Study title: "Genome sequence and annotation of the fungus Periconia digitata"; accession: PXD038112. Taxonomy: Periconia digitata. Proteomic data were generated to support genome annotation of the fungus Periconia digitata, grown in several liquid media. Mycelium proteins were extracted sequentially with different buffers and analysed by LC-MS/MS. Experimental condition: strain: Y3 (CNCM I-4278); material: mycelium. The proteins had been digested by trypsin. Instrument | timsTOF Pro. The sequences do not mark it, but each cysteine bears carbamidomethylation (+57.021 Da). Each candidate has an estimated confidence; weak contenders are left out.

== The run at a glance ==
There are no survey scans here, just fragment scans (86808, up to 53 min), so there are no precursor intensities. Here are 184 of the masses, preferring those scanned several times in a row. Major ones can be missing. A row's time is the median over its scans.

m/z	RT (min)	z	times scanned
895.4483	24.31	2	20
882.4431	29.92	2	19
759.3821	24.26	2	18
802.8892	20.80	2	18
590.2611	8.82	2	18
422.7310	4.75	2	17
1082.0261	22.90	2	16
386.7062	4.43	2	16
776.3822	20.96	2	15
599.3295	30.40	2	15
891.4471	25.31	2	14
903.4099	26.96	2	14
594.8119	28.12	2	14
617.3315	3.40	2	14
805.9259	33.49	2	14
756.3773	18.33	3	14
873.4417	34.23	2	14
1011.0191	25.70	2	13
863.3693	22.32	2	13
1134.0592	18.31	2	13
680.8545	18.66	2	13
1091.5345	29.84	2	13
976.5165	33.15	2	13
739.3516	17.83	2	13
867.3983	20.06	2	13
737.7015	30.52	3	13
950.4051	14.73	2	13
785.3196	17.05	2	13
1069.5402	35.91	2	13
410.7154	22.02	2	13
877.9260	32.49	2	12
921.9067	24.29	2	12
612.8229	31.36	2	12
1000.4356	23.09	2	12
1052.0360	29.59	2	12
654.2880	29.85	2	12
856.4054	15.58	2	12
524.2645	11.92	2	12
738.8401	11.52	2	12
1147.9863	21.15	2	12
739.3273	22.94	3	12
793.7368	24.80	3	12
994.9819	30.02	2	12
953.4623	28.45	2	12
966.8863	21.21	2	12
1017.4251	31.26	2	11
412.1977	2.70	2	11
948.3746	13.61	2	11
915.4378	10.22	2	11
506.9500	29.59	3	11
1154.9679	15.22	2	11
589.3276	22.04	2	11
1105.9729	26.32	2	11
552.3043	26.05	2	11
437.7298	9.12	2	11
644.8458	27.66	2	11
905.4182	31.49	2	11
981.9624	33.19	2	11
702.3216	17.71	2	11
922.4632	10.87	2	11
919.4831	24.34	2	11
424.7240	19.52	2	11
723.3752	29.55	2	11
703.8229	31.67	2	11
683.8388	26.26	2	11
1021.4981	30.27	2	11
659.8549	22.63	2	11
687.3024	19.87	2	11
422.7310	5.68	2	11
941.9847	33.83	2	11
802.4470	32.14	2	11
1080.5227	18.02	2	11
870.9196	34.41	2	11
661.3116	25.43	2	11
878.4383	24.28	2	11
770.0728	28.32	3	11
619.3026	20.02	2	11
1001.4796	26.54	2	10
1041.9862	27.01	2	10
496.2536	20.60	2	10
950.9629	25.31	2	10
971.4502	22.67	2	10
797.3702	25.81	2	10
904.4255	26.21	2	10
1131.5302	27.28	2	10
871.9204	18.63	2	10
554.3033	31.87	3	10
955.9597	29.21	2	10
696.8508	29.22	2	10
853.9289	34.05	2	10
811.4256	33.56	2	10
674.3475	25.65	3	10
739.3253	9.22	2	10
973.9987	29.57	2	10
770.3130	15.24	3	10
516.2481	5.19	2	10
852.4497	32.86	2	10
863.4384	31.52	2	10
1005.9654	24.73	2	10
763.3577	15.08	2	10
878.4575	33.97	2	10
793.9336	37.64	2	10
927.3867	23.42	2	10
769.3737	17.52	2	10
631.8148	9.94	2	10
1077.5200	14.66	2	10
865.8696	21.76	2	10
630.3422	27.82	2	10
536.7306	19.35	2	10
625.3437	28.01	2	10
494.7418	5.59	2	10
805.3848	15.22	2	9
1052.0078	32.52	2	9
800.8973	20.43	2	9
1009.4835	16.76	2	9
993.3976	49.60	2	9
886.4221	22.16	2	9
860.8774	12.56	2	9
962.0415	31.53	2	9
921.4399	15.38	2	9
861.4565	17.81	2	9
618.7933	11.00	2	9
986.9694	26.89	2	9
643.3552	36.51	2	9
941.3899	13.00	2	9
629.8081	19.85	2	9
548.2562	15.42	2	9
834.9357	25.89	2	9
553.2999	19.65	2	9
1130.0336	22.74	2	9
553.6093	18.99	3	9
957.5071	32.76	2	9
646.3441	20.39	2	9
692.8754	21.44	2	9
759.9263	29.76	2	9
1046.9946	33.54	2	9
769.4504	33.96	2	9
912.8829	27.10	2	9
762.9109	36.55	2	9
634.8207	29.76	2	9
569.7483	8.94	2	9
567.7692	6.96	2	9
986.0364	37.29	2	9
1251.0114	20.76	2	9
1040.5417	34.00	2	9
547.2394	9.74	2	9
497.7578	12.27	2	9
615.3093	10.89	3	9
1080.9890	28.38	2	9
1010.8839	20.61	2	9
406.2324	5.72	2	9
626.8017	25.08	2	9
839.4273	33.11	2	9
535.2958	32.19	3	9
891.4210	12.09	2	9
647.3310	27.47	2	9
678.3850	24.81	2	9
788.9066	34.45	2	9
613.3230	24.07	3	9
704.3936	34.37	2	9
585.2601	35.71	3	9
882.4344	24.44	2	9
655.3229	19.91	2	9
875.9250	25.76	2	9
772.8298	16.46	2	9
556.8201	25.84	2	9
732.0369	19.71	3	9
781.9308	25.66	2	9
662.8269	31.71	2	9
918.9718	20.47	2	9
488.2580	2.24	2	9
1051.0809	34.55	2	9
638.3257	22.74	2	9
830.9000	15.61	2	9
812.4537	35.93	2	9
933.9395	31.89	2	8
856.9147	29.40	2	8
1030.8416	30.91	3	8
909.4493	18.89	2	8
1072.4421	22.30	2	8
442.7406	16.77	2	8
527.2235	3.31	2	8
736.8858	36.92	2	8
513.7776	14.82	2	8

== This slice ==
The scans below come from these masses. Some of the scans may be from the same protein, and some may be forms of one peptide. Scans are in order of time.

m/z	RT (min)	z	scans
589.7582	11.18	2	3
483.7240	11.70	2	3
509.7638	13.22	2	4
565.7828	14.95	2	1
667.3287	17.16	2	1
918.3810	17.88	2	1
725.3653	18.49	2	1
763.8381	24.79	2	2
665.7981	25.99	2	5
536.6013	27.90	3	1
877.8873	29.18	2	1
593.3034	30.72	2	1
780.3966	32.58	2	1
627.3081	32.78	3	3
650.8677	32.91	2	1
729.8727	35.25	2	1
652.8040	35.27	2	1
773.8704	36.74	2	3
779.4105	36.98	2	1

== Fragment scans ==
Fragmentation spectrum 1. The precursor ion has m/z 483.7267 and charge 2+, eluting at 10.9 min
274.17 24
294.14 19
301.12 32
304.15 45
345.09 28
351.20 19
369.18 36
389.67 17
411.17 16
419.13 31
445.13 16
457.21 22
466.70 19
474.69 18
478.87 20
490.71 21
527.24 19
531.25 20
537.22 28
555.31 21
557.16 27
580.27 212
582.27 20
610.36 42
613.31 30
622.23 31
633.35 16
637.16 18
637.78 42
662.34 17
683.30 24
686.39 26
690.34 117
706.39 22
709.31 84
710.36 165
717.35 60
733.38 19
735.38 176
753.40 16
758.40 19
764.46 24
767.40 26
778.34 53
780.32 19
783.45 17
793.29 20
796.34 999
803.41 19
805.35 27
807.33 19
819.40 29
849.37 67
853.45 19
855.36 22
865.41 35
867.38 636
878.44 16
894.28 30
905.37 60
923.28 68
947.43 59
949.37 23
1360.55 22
Candidate: VASEFEER
Confidence: 0.90
Interpreted peaks: {"b4-H2O": 369.18, "y6-H2O(2+)": 389.67, "y4": 580.27, "y5": 709.31, "y6-H2O": 778.34, "y6": 796.34, "y7-H2O": 849.37, "y7": 867.38}

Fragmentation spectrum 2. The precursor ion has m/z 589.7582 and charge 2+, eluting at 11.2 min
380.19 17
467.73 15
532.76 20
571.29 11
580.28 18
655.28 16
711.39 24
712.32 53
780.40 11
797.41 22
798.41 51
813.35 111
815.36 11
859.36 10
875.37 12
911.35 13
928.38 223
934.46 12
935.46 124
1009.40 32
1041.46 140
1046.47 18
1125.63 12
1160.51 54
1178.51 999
Candidate: HIDTGMGYER
Confidence: 0.99
Interpreted peaks: {"b6": 655.28, "y7": 813.35, "b8": 875.37, "y8-NH3": 911.35, "y8": 928.38, "y9": 1041.46, "precursor": 1178.51}

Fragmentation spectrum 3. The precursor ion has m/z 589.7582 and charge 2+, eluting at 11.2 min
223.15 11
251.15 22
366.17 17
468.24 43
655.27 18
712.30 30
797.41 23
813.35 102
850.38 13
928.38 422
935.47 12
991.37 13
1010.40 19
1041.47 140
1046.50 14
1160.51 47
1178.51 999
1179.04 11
Same precursor as scan 2 and at about the same time. Recurring here: that scan's b6, y7, y8 and y9.
Candidate: HIDTGMGYER
Confidence: 0.90
Interpreted peaks: {"a2": 223.15, "b2": 251.15, "b3": 366.17, "b6": 655.27, "b7": 712.30, "y7": 813.35, "y8": 928.38, "y9": 1041.47, "precursor": 1178.51}

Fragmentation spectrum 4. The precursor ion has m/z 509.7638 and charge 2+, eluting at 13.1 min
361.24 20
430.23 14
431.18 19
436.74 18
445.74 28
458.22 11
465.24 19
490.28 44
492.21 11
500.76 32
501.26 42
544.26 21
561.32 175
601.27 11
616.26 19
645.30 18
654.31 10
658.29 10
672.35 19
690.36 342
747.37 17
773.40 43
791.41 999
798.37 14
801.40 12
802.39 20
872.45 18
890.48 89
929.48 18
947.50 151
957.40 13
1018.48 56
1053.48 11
Candidate: AGVTEAELTK
Confidence: 0.90
Interpreted peaks: {"y3": 361.24, "y8-H2O(2+)": 436.74, "y8(2+)": 445.74, "b5": 458.22, "y9-H2O(2+)": 465.24, "y4": 490.28, "precursor-H2O(2+)": 500.76, "precursor-NH3(2+)": 501.26, "y5": 561.32, "b7": 658.29, "y6-H2O": 672.35, "y6": 690.36, "y7-H2O": 773.40, "y7": 791.41, "y8": 890.48, "y9-H2O": 929.48, "y9": 947.50}

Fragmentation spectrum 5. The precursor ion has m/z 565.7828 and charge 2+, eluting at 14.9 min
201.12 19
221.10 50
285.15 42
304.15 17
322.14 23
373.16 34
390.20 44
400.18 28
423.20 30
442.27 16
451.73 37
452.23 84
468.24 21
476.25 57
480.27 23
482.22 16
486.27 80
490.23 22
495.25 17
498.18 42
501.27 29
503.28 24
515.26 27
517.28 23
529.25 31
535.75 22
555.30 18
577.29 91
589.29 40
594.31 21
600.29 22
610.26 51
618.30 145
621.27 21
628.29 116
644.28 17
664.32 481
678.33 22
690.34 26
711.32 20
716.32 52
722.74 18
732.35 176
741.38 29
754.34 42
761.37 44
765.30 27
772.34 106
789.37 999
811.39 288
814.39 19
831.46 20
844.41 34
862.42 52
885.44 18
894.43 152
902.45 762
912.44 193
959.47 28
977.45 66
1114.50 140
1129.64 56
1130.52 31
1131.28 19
Candidate: EVLGNDIDQK
Confidence: 0.99
Interpreted peaks: {"a2": 201.12, "int. LGN": 285.15, "y3-NH3": 373.16, "y3": 390.20, "int. LGND": 400.18, "y8(2+)": 451.73, "b5-H2O": 495.25, "y9(2+)": 501.27, "y4": 503.28, "y5-H2O": 600.29, "y5": 618.30, "b6": 628.29, "y6": 732.35, "b7": 741.38, "y7-NH3": 772.34, "y7": 789.37, "y8-NH3": 885.44, "y8": 902.45}
Looks chimeric with: GYTFSTTAER [z=2] - b3 322.14, y5 577.29, y6 664.32, y7 811.39, y8 912.44

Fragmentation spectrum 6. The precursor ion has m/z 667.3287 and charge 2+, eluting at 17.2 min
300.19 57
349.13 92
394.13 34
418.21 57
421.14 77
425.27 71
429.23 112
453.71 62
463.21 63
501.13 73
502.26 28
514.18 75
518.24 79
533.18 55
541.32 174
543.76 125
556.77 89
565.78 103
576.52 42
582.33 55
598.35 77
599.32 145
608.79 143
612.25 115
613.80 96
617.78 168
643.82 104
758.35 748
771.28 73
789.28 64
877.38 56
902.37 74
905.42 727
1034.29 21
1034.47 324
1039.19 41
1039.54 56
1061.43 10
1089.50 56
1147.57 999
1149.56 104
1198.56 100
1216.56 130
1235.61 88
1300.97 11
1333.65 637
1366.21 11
Candidate: VSIEFCGGTHVK
Confidence: 0.90
Interpreted peaks: {"b3": 300.19, "b4": 429.23, "y10-NH3(2+)": 565.78, "y11-H2O(2+)": 608.79, "y7": 758.35, "y8": 905.42, "y9": 1034.47, "y10": 1147.57, "y11-H2O": 1216.56, "precursor": 1333.65}

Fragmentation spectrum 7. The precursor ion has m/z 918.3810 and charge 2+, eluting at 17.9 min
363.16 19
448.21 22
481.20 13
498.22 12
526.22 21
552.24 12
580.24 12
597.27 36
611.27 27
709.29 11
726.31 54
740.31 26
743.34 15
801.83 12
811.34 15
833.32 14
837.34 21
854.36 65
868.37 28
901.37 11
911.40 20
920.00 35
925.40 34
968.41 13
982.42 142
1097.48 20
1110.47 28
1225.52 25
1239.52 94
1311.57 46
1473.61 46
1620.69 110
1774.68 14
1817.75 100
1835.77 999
Candidate: TNFYAEQGGQEYDTGR
Confidence: 0.99
Interpreted peaks: {"b3": 363.16, "y4": 448.21, "b4": 526.22, "b5-NH3": 580.24, "b5": 597.27, "y5": 611.27, "b6-NH3": 709.29, "b6": 726.31, "y6": 740.31, "y14-H2O(2+)": 801.83, "b7-NH3": 837.34, "b7": 854.36, "y7": 868.37, "b8": 911.40, "y8": 925.40, "b9": 968.41, "y9": 982.42, "y10": 1110.47, "b11": 1225.52, "y11": 1239.52, "y13": 1473.61, "y14": 1620.69, "precursor": 1835.77}

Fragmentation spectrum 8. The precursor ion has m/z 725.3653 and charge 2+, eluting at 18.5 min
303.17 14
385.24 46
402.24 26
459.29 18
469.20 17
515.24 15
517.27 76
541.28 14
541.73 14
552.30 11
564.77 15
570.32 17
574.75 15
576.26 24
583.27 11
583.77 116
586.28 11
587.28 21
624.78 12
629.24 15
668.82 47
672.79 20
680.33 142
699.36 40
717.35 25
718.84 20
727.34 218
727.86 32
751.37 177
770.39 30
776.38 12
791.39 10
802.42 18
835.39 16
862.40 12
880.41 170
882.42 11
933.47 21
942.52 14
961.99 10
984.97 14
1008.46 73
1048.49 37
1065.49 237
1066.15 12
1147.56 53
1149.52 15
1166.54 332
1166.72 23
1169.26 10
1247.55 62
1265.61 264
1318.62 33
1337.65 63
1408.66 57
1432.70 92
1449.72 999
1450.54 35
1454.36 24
Candidate: IAVTGQEAYDVQR
Confidence: 0.99
Interpreted peaks: {"y2": 303.17, "b4": 385.24, "y3": 402.24, "y4": 517.27, "b6-H2O": 552.30, "b6": 570.32, "y10(2+)": 583.77, "y11-NH3(2+)": 624.78, "y12(2+)": 668.82, "y5": 680.33, "b7": 699.36, "y6": 751.37, "b8": 770.39, "y7-H2O": 862.40, "y7": 880.41, "b9": 933.47, "y8": 1008.46, "b10": 1048.49, "y9": 1065.49, "b11": 1147.56, "y10-NH3": 1149.52, "y10": 1166.54, "y11": 1265.61, "y12-H2O": 1318.62, "precursor": 1449.72}

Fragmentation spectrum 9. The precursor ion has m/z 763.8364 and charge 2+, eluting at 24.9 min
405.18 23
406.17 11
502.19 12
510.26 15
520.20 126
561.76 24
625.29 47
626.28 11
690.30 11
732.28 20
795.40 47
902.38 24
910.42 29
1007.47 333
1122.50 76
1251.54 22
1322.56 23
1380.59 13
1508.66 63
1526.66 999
Candidate: FGAEDPDGIDTAYR
Confidence: 0.99
Interpreted peaks: {"b4": 405.18, "b5-H2O": 502.19, "y4": 510.26, "b5": 520.20, "y10(2+)": 561.76, "y5": 625.29, "y11(2+)": 626.28, "y13(2+)": 690.30, "b7": 732.28, "y7": 795.40, "b9": 902.38, "y8": 910.42, "y9": 1007.47, "y10": 1122.50, "y11": 1251.54, "y12": 1322.56, "precursor": 1526.66}

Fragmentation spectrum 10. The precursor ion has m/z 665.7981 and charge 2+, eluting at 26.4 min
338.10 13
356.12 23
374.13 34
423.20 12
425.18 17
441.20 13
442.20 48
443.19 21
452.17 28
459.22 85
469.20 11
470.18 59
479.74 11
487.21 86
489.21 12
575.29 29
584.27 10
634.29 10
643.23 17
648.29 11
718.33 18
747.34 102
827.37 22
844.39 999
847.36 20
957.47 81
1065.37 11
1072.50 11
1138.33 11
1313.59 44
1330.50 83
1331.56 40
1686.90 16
Candidate: GSNDLPGDDVWR
Confidence: 0.90
Interpreted peaks: {"b4-H2O": 356.12, "b4": 374.13, "a5": 459.22, "b5-H2O": 469.20, "b5-NH3": 470.18, "b5": 487.21, "y4": 575.29, "b6": 584.27, "y6": 747.34, "y7-NH3": 827.37, "y7": 844.39, "y8": 957.47, "y9": 1072.50}

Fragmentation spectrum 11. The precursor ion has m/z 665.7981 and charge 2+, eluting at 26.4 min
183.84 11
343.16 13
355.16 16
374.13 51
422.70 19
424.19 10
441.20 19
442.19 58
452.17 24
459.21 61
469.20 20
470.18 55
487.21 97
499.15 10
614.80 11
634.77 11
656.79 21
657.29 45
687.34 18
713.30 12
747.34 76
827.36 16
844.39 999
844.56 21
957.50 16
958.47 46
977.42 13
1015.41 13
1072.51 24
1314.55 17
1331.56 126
Same precursor as scan 10 and at about the same time. Recurring here: that scan's b4, b5, y6, y7 and y9.
Candidate: GSNDLPGDDVWR
Confidence: 0.90
Interpreted peaks: {"b4": 374.13, "y7(2+)": 422.70, "a5": 459.21, "b5-H2O": 469.20, "b5-NH3": 470.18, "b5": 487.21, "precursor-H2O(2+)": 656.79, "precursor-NH3(2+)": 657.29, "y6": 747.34, "y7-NH3": 827.36, "y7": 844.39, "y9": 1072.51}

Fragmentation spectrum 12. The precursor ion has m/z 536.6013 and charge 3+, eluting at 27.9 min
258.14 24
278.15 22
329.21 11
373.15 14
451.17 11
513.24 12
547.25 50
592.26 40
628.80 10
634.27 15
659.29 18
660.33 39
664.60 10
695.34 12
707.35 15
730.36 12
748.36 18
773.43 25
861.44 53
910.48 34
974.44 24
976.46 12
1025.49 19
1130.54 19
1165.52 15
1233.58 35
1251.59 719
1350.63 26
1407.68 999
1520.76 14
Candidate: SIGVPEDHILPGDMK
Confidence: 0.99
Interpreted peaks: {"b3": 258.14, "y2": 278.15, "y5": 547.25, "int. PEDHI": 592.26, "y6": 660.33, "y13-H2O(2+)": 695.34, "y8": 910.48, "y9": 1025.49, "y11-H2O": 1233.58, "y11": 1251.59, "y13": 1407.68, "y14": 1520.76}

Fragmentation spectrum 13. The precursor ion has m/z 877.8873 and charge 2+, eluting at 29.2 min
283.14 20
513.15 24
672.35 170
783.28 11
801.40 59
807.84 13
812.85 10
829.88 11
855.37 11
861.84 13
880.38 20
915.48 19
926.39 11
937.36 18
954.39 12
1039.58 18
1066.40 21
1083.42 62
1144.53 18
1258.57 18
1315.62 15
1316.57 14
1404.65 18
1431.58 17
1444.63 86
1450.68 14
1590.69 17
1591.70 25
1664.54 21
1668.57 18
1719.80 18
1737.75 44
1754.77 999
Candidate: YFEGNDDLEPDLEAK
Confidence: 0.99
Interpreted peaks: {"a2": 283.14, "y6": 672.35, "y7": 801.40, "b8": 954.39, "b9-NH3": 1066.40, "b9": 1083.42, "y10": 1144.53, "y11": 1258.57, "y13": 1444.63, "y14": 1591.70, "precursor": 1754.77}

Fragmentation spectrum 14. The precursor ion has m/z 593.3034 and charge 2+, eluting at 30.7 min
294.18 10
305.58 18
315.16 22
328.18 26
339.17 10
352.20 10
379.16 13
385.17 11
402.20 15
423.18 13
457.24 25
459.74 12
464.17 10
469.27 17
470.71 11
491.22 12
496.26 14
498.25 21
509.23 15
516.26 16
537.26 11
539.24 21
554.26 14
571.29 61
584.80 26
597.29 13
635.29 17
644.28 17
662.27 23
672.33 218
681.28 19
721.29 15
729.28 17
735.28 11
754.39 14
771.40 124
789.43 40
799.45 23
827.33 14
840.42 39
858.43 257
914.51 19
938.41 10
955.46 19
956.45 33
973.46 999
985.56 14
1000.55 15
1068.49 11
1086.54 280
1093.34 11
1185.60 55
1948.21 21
Candidate: VLDSVTNYFK
Confidence: 0.99
Interpreted peaks: {"int. TNY": 379.16, "int. SVTN": 402.20, "y3": 457.24, "y4-NH3": 554.26, "y4": 571.29, "precursor-NH3(2+)": 584.80, "y5": 672.33, "y6": 771.40, "y7-H2O": 840.42, "y7": 858.43, "y8": 973.46, "y9": 1086.54}

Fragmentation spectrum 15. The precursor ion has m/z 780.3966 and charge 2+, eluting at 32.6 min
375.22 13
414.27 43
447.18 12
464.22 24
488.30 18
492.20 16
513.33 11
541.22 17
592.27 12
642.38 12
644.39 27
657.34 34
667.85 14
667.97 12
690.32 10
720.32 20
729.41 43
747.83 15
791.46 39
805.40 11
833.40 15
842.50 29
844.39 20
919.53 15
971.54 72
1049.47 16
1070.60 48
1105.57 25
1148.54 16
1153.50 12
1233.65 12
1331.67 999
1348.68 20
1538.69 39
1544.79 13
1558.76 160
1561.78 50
Candidate: EVPEGEQFGVLLDK
Confidence: 0.99
Interpreted peaks: {"y3": 375.22, "y4": 488.30, "int. PEGEQ": 541.22, "y6": 644.39, "y12-H2O(2+)": 657.34, "y7": 791.46, "y8": 919.53, "y10": 1105.57, "y12": 1331.67}

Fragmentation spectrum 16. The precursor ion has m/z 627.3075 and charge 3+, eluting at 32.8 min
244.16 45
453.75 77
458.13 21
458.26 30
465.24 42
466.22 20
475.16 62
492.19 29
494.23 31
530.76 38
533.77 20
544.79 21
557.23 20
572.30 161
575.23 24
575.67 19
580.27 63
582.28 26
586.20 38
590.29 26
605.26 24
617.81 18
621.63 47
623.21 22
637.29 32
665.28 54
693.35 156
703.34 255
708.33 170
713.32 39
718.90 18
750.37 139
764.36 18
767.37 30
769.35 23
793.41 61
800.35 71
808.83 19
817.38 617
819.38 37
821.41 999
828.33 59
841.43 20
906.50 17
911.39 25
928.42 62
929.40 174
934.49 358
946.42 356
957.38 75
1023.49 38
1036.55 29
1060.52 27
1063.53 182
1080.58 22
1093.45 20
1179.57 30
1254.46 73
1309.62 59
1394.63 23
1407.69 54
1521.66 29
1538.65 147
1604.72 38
Candidate: LDVHDLGALENMNDVPK
Confidence: 0.99
Interpreted peaks: {"y4": 458.26, "b4": 465.24, "y5": 572.30, "b5": 580.27, "precursor-NH3(3+)": 621.63, "b6": 693.35, "y6": 703.34, "b7": 750.37, "b14(2+)": 769.35, "a8": 793.41, "y7-NH3": 800.35, "y7": 817.38, "b8": 821.41, "a9": 906.50, "y8-H2O": 928.42, "y8-NH3": 929.40, "b9": 934.49, "y8": 946.42, "b10": 1063.53}

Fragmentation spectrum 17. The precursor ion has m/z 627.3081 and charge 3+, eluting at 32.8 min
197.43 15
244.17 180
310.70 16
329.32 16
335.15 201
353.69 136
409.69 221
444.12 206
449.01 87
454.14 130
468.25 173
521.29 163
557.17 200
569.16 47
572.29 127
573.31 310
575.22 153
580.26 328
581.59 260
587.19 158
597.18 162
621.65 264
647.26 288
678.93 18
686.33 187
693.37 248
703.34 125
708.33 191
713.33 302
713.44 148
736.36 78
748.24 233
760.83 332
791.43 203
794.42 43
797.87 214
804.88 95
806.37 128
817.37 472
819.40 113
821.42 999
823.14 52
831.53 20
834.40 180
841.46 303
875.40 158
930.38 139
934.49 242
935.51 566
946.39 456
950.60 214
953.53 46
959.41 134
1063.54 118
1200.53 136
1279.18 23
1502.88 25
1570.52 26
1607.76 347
The same precursor as scan 16 and at about the same time. Recurring here: scan 16's b5, b8, b9, b10, y6 and y7.
Candidate: LDVHDLGALENMNDVPK
Confidence: 0.99
Interpreted peaks: {"y2": 244.17, "b5": 580.26, "y6-NH3": 686.33, "b6": 693.37, "y6": 703.34, "y13(2+)": 708.33, "b14-NH3(2+)": 760.83, "y7": 817.37, "b8": 821.42, "y16-NH3(2+)": 875.40, "b9": 934.49, "b10": 1063.54}

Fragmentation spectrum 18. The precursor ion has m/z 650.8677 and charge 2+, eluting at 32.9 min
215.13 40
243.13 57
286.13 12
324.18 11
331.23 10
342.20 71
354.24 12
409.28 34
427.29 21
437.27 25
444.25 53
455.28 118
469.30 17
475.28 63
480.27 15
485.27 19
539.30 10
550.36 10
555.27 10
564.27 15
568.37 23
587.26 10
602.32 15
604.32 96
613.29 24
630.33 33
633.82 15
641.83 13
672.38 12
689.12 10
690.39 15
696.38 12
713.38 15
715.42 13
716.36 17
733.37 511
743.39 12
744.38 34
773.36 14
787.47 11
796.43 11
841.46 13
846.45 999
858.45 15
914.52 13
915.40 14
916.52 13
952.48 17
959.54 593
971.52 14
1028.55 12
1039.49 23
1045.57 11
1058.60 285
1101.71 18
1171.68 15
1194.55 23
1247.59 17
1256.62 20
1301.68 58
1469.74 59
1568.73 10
Candidate: ELVILEESGIAK
Confidence: 0.99
Interpreted peaks: {"a2": 215.13, "b2": 243.13, "b3-H2O": 324.18, "b3": 342.20, "a4": 427.29, "b4-H2O": 437.27, "b4": 455.28, "y5": 475.28, "y9(2+)": 480.27, "b5-H2O": 550.36, "b5": 568.37, "y6": 604.32, "y7": 733.37, "y8": 846.45, "b9-H2O": 952.48, "y9": 959.54, "y10": 1058.60, "y11": 1171.68}

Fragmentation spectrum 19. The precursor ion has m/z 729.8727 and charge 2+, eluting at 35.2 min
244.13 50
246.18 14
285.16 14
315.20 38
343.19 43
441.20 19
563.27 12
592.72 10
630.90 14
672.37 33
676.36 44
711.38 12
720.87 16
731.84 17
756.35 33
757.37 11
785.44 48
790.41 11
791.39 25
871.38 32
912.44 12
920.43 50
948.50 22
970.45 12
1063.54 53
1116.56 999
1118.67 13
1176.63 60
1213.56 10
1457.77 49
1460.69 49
Candidate: SVGVPVEDLMADVK
Confidence: 0.90
Interpreted peaks: {"b3": 244.13, "a4": 315.20, "b4": 343.19, "int. PVED": 441.20, "y6": 676.36, "precursor-H2O(2+)": 720.87, "y7": 791.39, "y8": 920.43, "y10": 1116.56, "b12": 1213.56}

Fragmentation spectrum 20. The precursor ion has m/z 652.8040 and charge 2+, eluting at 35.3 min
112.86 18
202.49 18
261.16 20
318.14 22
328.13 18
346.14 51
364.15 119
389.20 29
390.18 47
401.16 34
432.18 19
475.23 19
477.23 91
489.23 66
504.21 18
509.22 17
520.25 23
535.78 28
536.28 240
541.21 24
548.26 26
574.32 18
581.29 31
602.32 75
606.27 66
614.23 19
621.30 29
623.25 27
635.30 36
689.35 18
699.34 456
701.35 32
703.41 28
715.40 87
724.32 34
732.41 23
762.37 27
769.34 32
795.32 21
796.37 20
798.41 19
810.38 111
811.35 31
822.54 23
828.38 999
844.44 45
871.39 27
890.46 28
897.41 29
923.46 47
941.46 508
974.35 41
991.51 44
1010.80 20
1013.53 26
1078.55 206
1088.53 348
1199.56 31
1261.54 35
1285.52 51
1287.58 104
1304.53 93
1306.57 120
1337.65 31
Candidate: DTFLEYFNQK
Confidence: 0.99
Interpreted peaks: {"int. FL": 261.16, "b3-H2O": 346.14, "b3": 364.15, "y3": 389.20, "b4": 477.23, "y4": 536.28, "b5": 606.27, "y5": 699.34, "b6": 769.34, "y6-H2O": 810.38, "y6-NH3": 811.35, "y6": 828.38, "y7-H2O": 923.46, "y7": 941.46, "y8": 1088.53}

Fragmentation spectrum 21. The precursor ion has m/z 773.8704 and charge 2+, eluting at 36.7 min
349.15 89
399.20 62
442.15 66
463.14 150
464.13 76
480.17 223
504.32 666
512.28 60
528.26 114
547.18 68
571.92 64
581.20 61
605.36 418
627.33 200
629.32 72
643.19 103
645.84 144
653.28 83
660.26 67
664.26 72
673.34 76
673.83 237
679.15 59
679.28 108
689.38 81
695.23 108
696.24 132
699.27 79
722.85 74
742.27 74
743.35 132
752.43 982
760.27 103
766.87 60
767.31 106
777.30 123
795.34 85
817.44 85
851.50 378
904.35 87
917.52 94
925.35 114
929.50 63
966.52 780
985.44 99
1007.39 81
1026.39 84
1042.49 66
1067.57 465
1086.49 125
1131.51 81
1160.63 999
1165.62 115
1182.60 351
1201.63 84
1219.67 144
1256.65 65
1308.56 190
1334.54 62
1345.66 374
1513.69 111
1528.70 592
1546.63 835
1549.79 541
Candidate: SNYDTDVFTPLFK
Confidence: 0.99
Interpreted peaks: {"b4-NH3": 463.14, "b4": 480.17, "y4": 504.32, "y5": 605.36, "y11(2+)": 673.34, "b6": 696.24, "y6": 752.43, "b7-H2O": 777.30, "y7": 851.50, "b8-NH3": 925.35, "y8": 966.52, "b9-NH3": 1026.39, "y9": 1067.57, "y10": 1182.60, "y11": 1345.66}

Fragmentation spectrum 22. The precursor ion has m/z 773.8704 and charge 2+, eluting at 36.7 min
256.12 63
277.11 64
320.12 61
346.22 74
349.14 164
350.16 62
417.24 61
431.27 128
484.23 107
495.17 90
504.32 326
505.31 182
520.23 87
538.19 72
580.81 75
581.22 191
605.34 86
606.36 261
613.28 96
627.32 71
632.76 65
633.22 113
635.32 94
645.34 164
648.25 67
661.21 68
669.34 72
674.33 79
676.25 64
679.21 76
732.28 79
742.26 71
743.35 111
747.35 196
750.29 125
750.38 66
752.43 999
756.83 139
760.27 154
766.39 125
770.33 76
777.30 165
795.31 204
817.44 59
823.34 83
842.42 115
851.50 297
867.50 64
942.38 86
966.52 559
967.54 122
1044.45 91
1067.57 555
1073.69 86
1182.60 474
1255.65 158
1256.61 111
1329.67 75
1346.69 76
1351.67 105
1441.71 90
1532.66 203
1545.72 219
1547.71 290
Same precursor as scan 21 and at about the same time. The peaks in common include that scan's y4, y6, y7, y8, y9 and y10.
Candidate: SNYDTDVFTPLFK
Confidence: 0.99
Interpreted peaks: {"y7-H2O(2+)": 417.24, "int. YDTD": 495.17, "y4": 504.32, "b5": 581.22, "b6-NH3": 679.21, "y6": 752.43, "b7-H2O": 777.30, "b7": 795.31, "y7": 851.50, "b8": 942.38, "y8": 966.52, "y9": 1067.57, "y10": 1182.60, "y12-H2O": 1441.71}

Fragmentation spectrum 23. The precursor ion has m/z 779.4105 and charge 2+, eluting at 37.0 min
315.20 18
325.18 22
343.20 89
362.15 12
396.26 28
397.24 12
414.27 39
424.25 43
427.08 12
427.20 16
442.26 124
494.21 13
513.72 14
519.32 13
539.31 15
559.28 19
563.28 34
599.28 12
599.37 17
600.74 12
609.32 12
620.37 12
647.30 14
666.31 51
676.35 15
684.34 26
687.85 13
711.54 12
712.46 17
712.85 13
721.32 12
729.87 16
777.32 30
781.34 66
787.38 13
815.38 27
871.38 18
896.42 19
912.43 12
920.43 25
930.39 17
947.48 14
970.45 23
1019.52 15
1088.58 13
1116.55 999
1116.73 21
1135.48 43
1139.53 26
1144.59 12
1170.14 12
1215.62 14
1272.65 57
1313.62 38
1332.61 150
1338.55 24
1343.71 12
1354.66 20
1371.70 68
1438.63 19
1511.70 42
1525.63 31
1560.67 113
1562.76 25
Relative to scan 19, the neutral mass is about 99.08 Da heavier. The peaks in common include that scan's y8 and y10. Moved by the same mass: that scan's b3 to 343.20 (b4 here), b4 to 442.26 (b5 here).
Candidate: VSVGVPVEDLMADVK
Confidence: 0.99
Interpreted peaks: {"a4": 315.20, "b4-H2O": 325.18, "b4": 343.20, "a5": 414.27, "b5-H2O": 424.25, "b5": 442.26, "b6": 539.31, "y5": 563.28, "b7-H2O": 620.37, "y14(2+)": 729.87, "y8": 920.43, "y10": 1116.55, "y11": 1215.62, "y12": 1272.65, "y13": 1371.70}

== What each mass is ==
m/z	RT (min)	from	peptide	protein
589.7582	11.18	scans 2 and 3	HIDTGMGYER	ALA1
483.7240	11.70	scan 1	VASEFEER	ALA1
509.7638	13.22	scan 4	AGVTEAELTK	ALA1
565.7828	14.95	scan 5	EVLGNDIDQK	ALA1
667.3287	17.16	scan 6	VSIEFCGGTHVK	ALA1
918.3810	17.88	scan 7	TNFYAEQGGQEYDTGR	ALA1
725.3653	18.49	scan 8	IAVTGQEAYDVQR	ALA1
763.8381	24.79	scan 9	FGAEDPDGIDTAYR	ALA1
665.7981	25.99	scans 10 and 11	GSNDLPGDDVWR	ALA1
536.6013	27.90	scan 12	SIGVPEDHILPGDMK	ALA1
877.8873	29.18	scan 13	YFEGNDDLEPDLEAK	ALA1
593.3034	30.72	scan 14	VLDSVTNYFK	ALA1
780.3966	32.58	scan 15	EVPEGEQFGVLLDK	ALA1
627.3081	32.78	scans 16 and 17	LDVHDLGALENMNDVPK	ALA1
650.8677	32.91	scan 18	ELVILEESGIAK	ALA1
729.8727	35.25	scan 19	SVGVPVEDLMADVK	ALA1
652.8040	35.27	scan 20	DTFLEYFNQK	ALA1
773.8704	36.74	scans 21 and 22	SNYDTDVFTPLFK	ALA1
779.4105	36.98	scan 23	VSVGVPVEDLMADVK	ALA1

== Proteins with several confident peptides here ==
- Scans 1, 2, 3, 4, 5, 6, 7, 8, 9, 10, 11, 12, 13, 14, 15, 16, 17, 18, 19, 20, 21, 22 and 23: 19 peptides of Alanine--tRNA ligase (ALA1, A0A9W4U9F2). These scans cover residues 114-123, 240-254, 259-273, 343-352, 362-374, 389-402, 511-522, 574-590, 621-650, 716-725, 742-751, 797-811, 818-829, 836-847, 853-873 and 936-945 of its 1065 residues.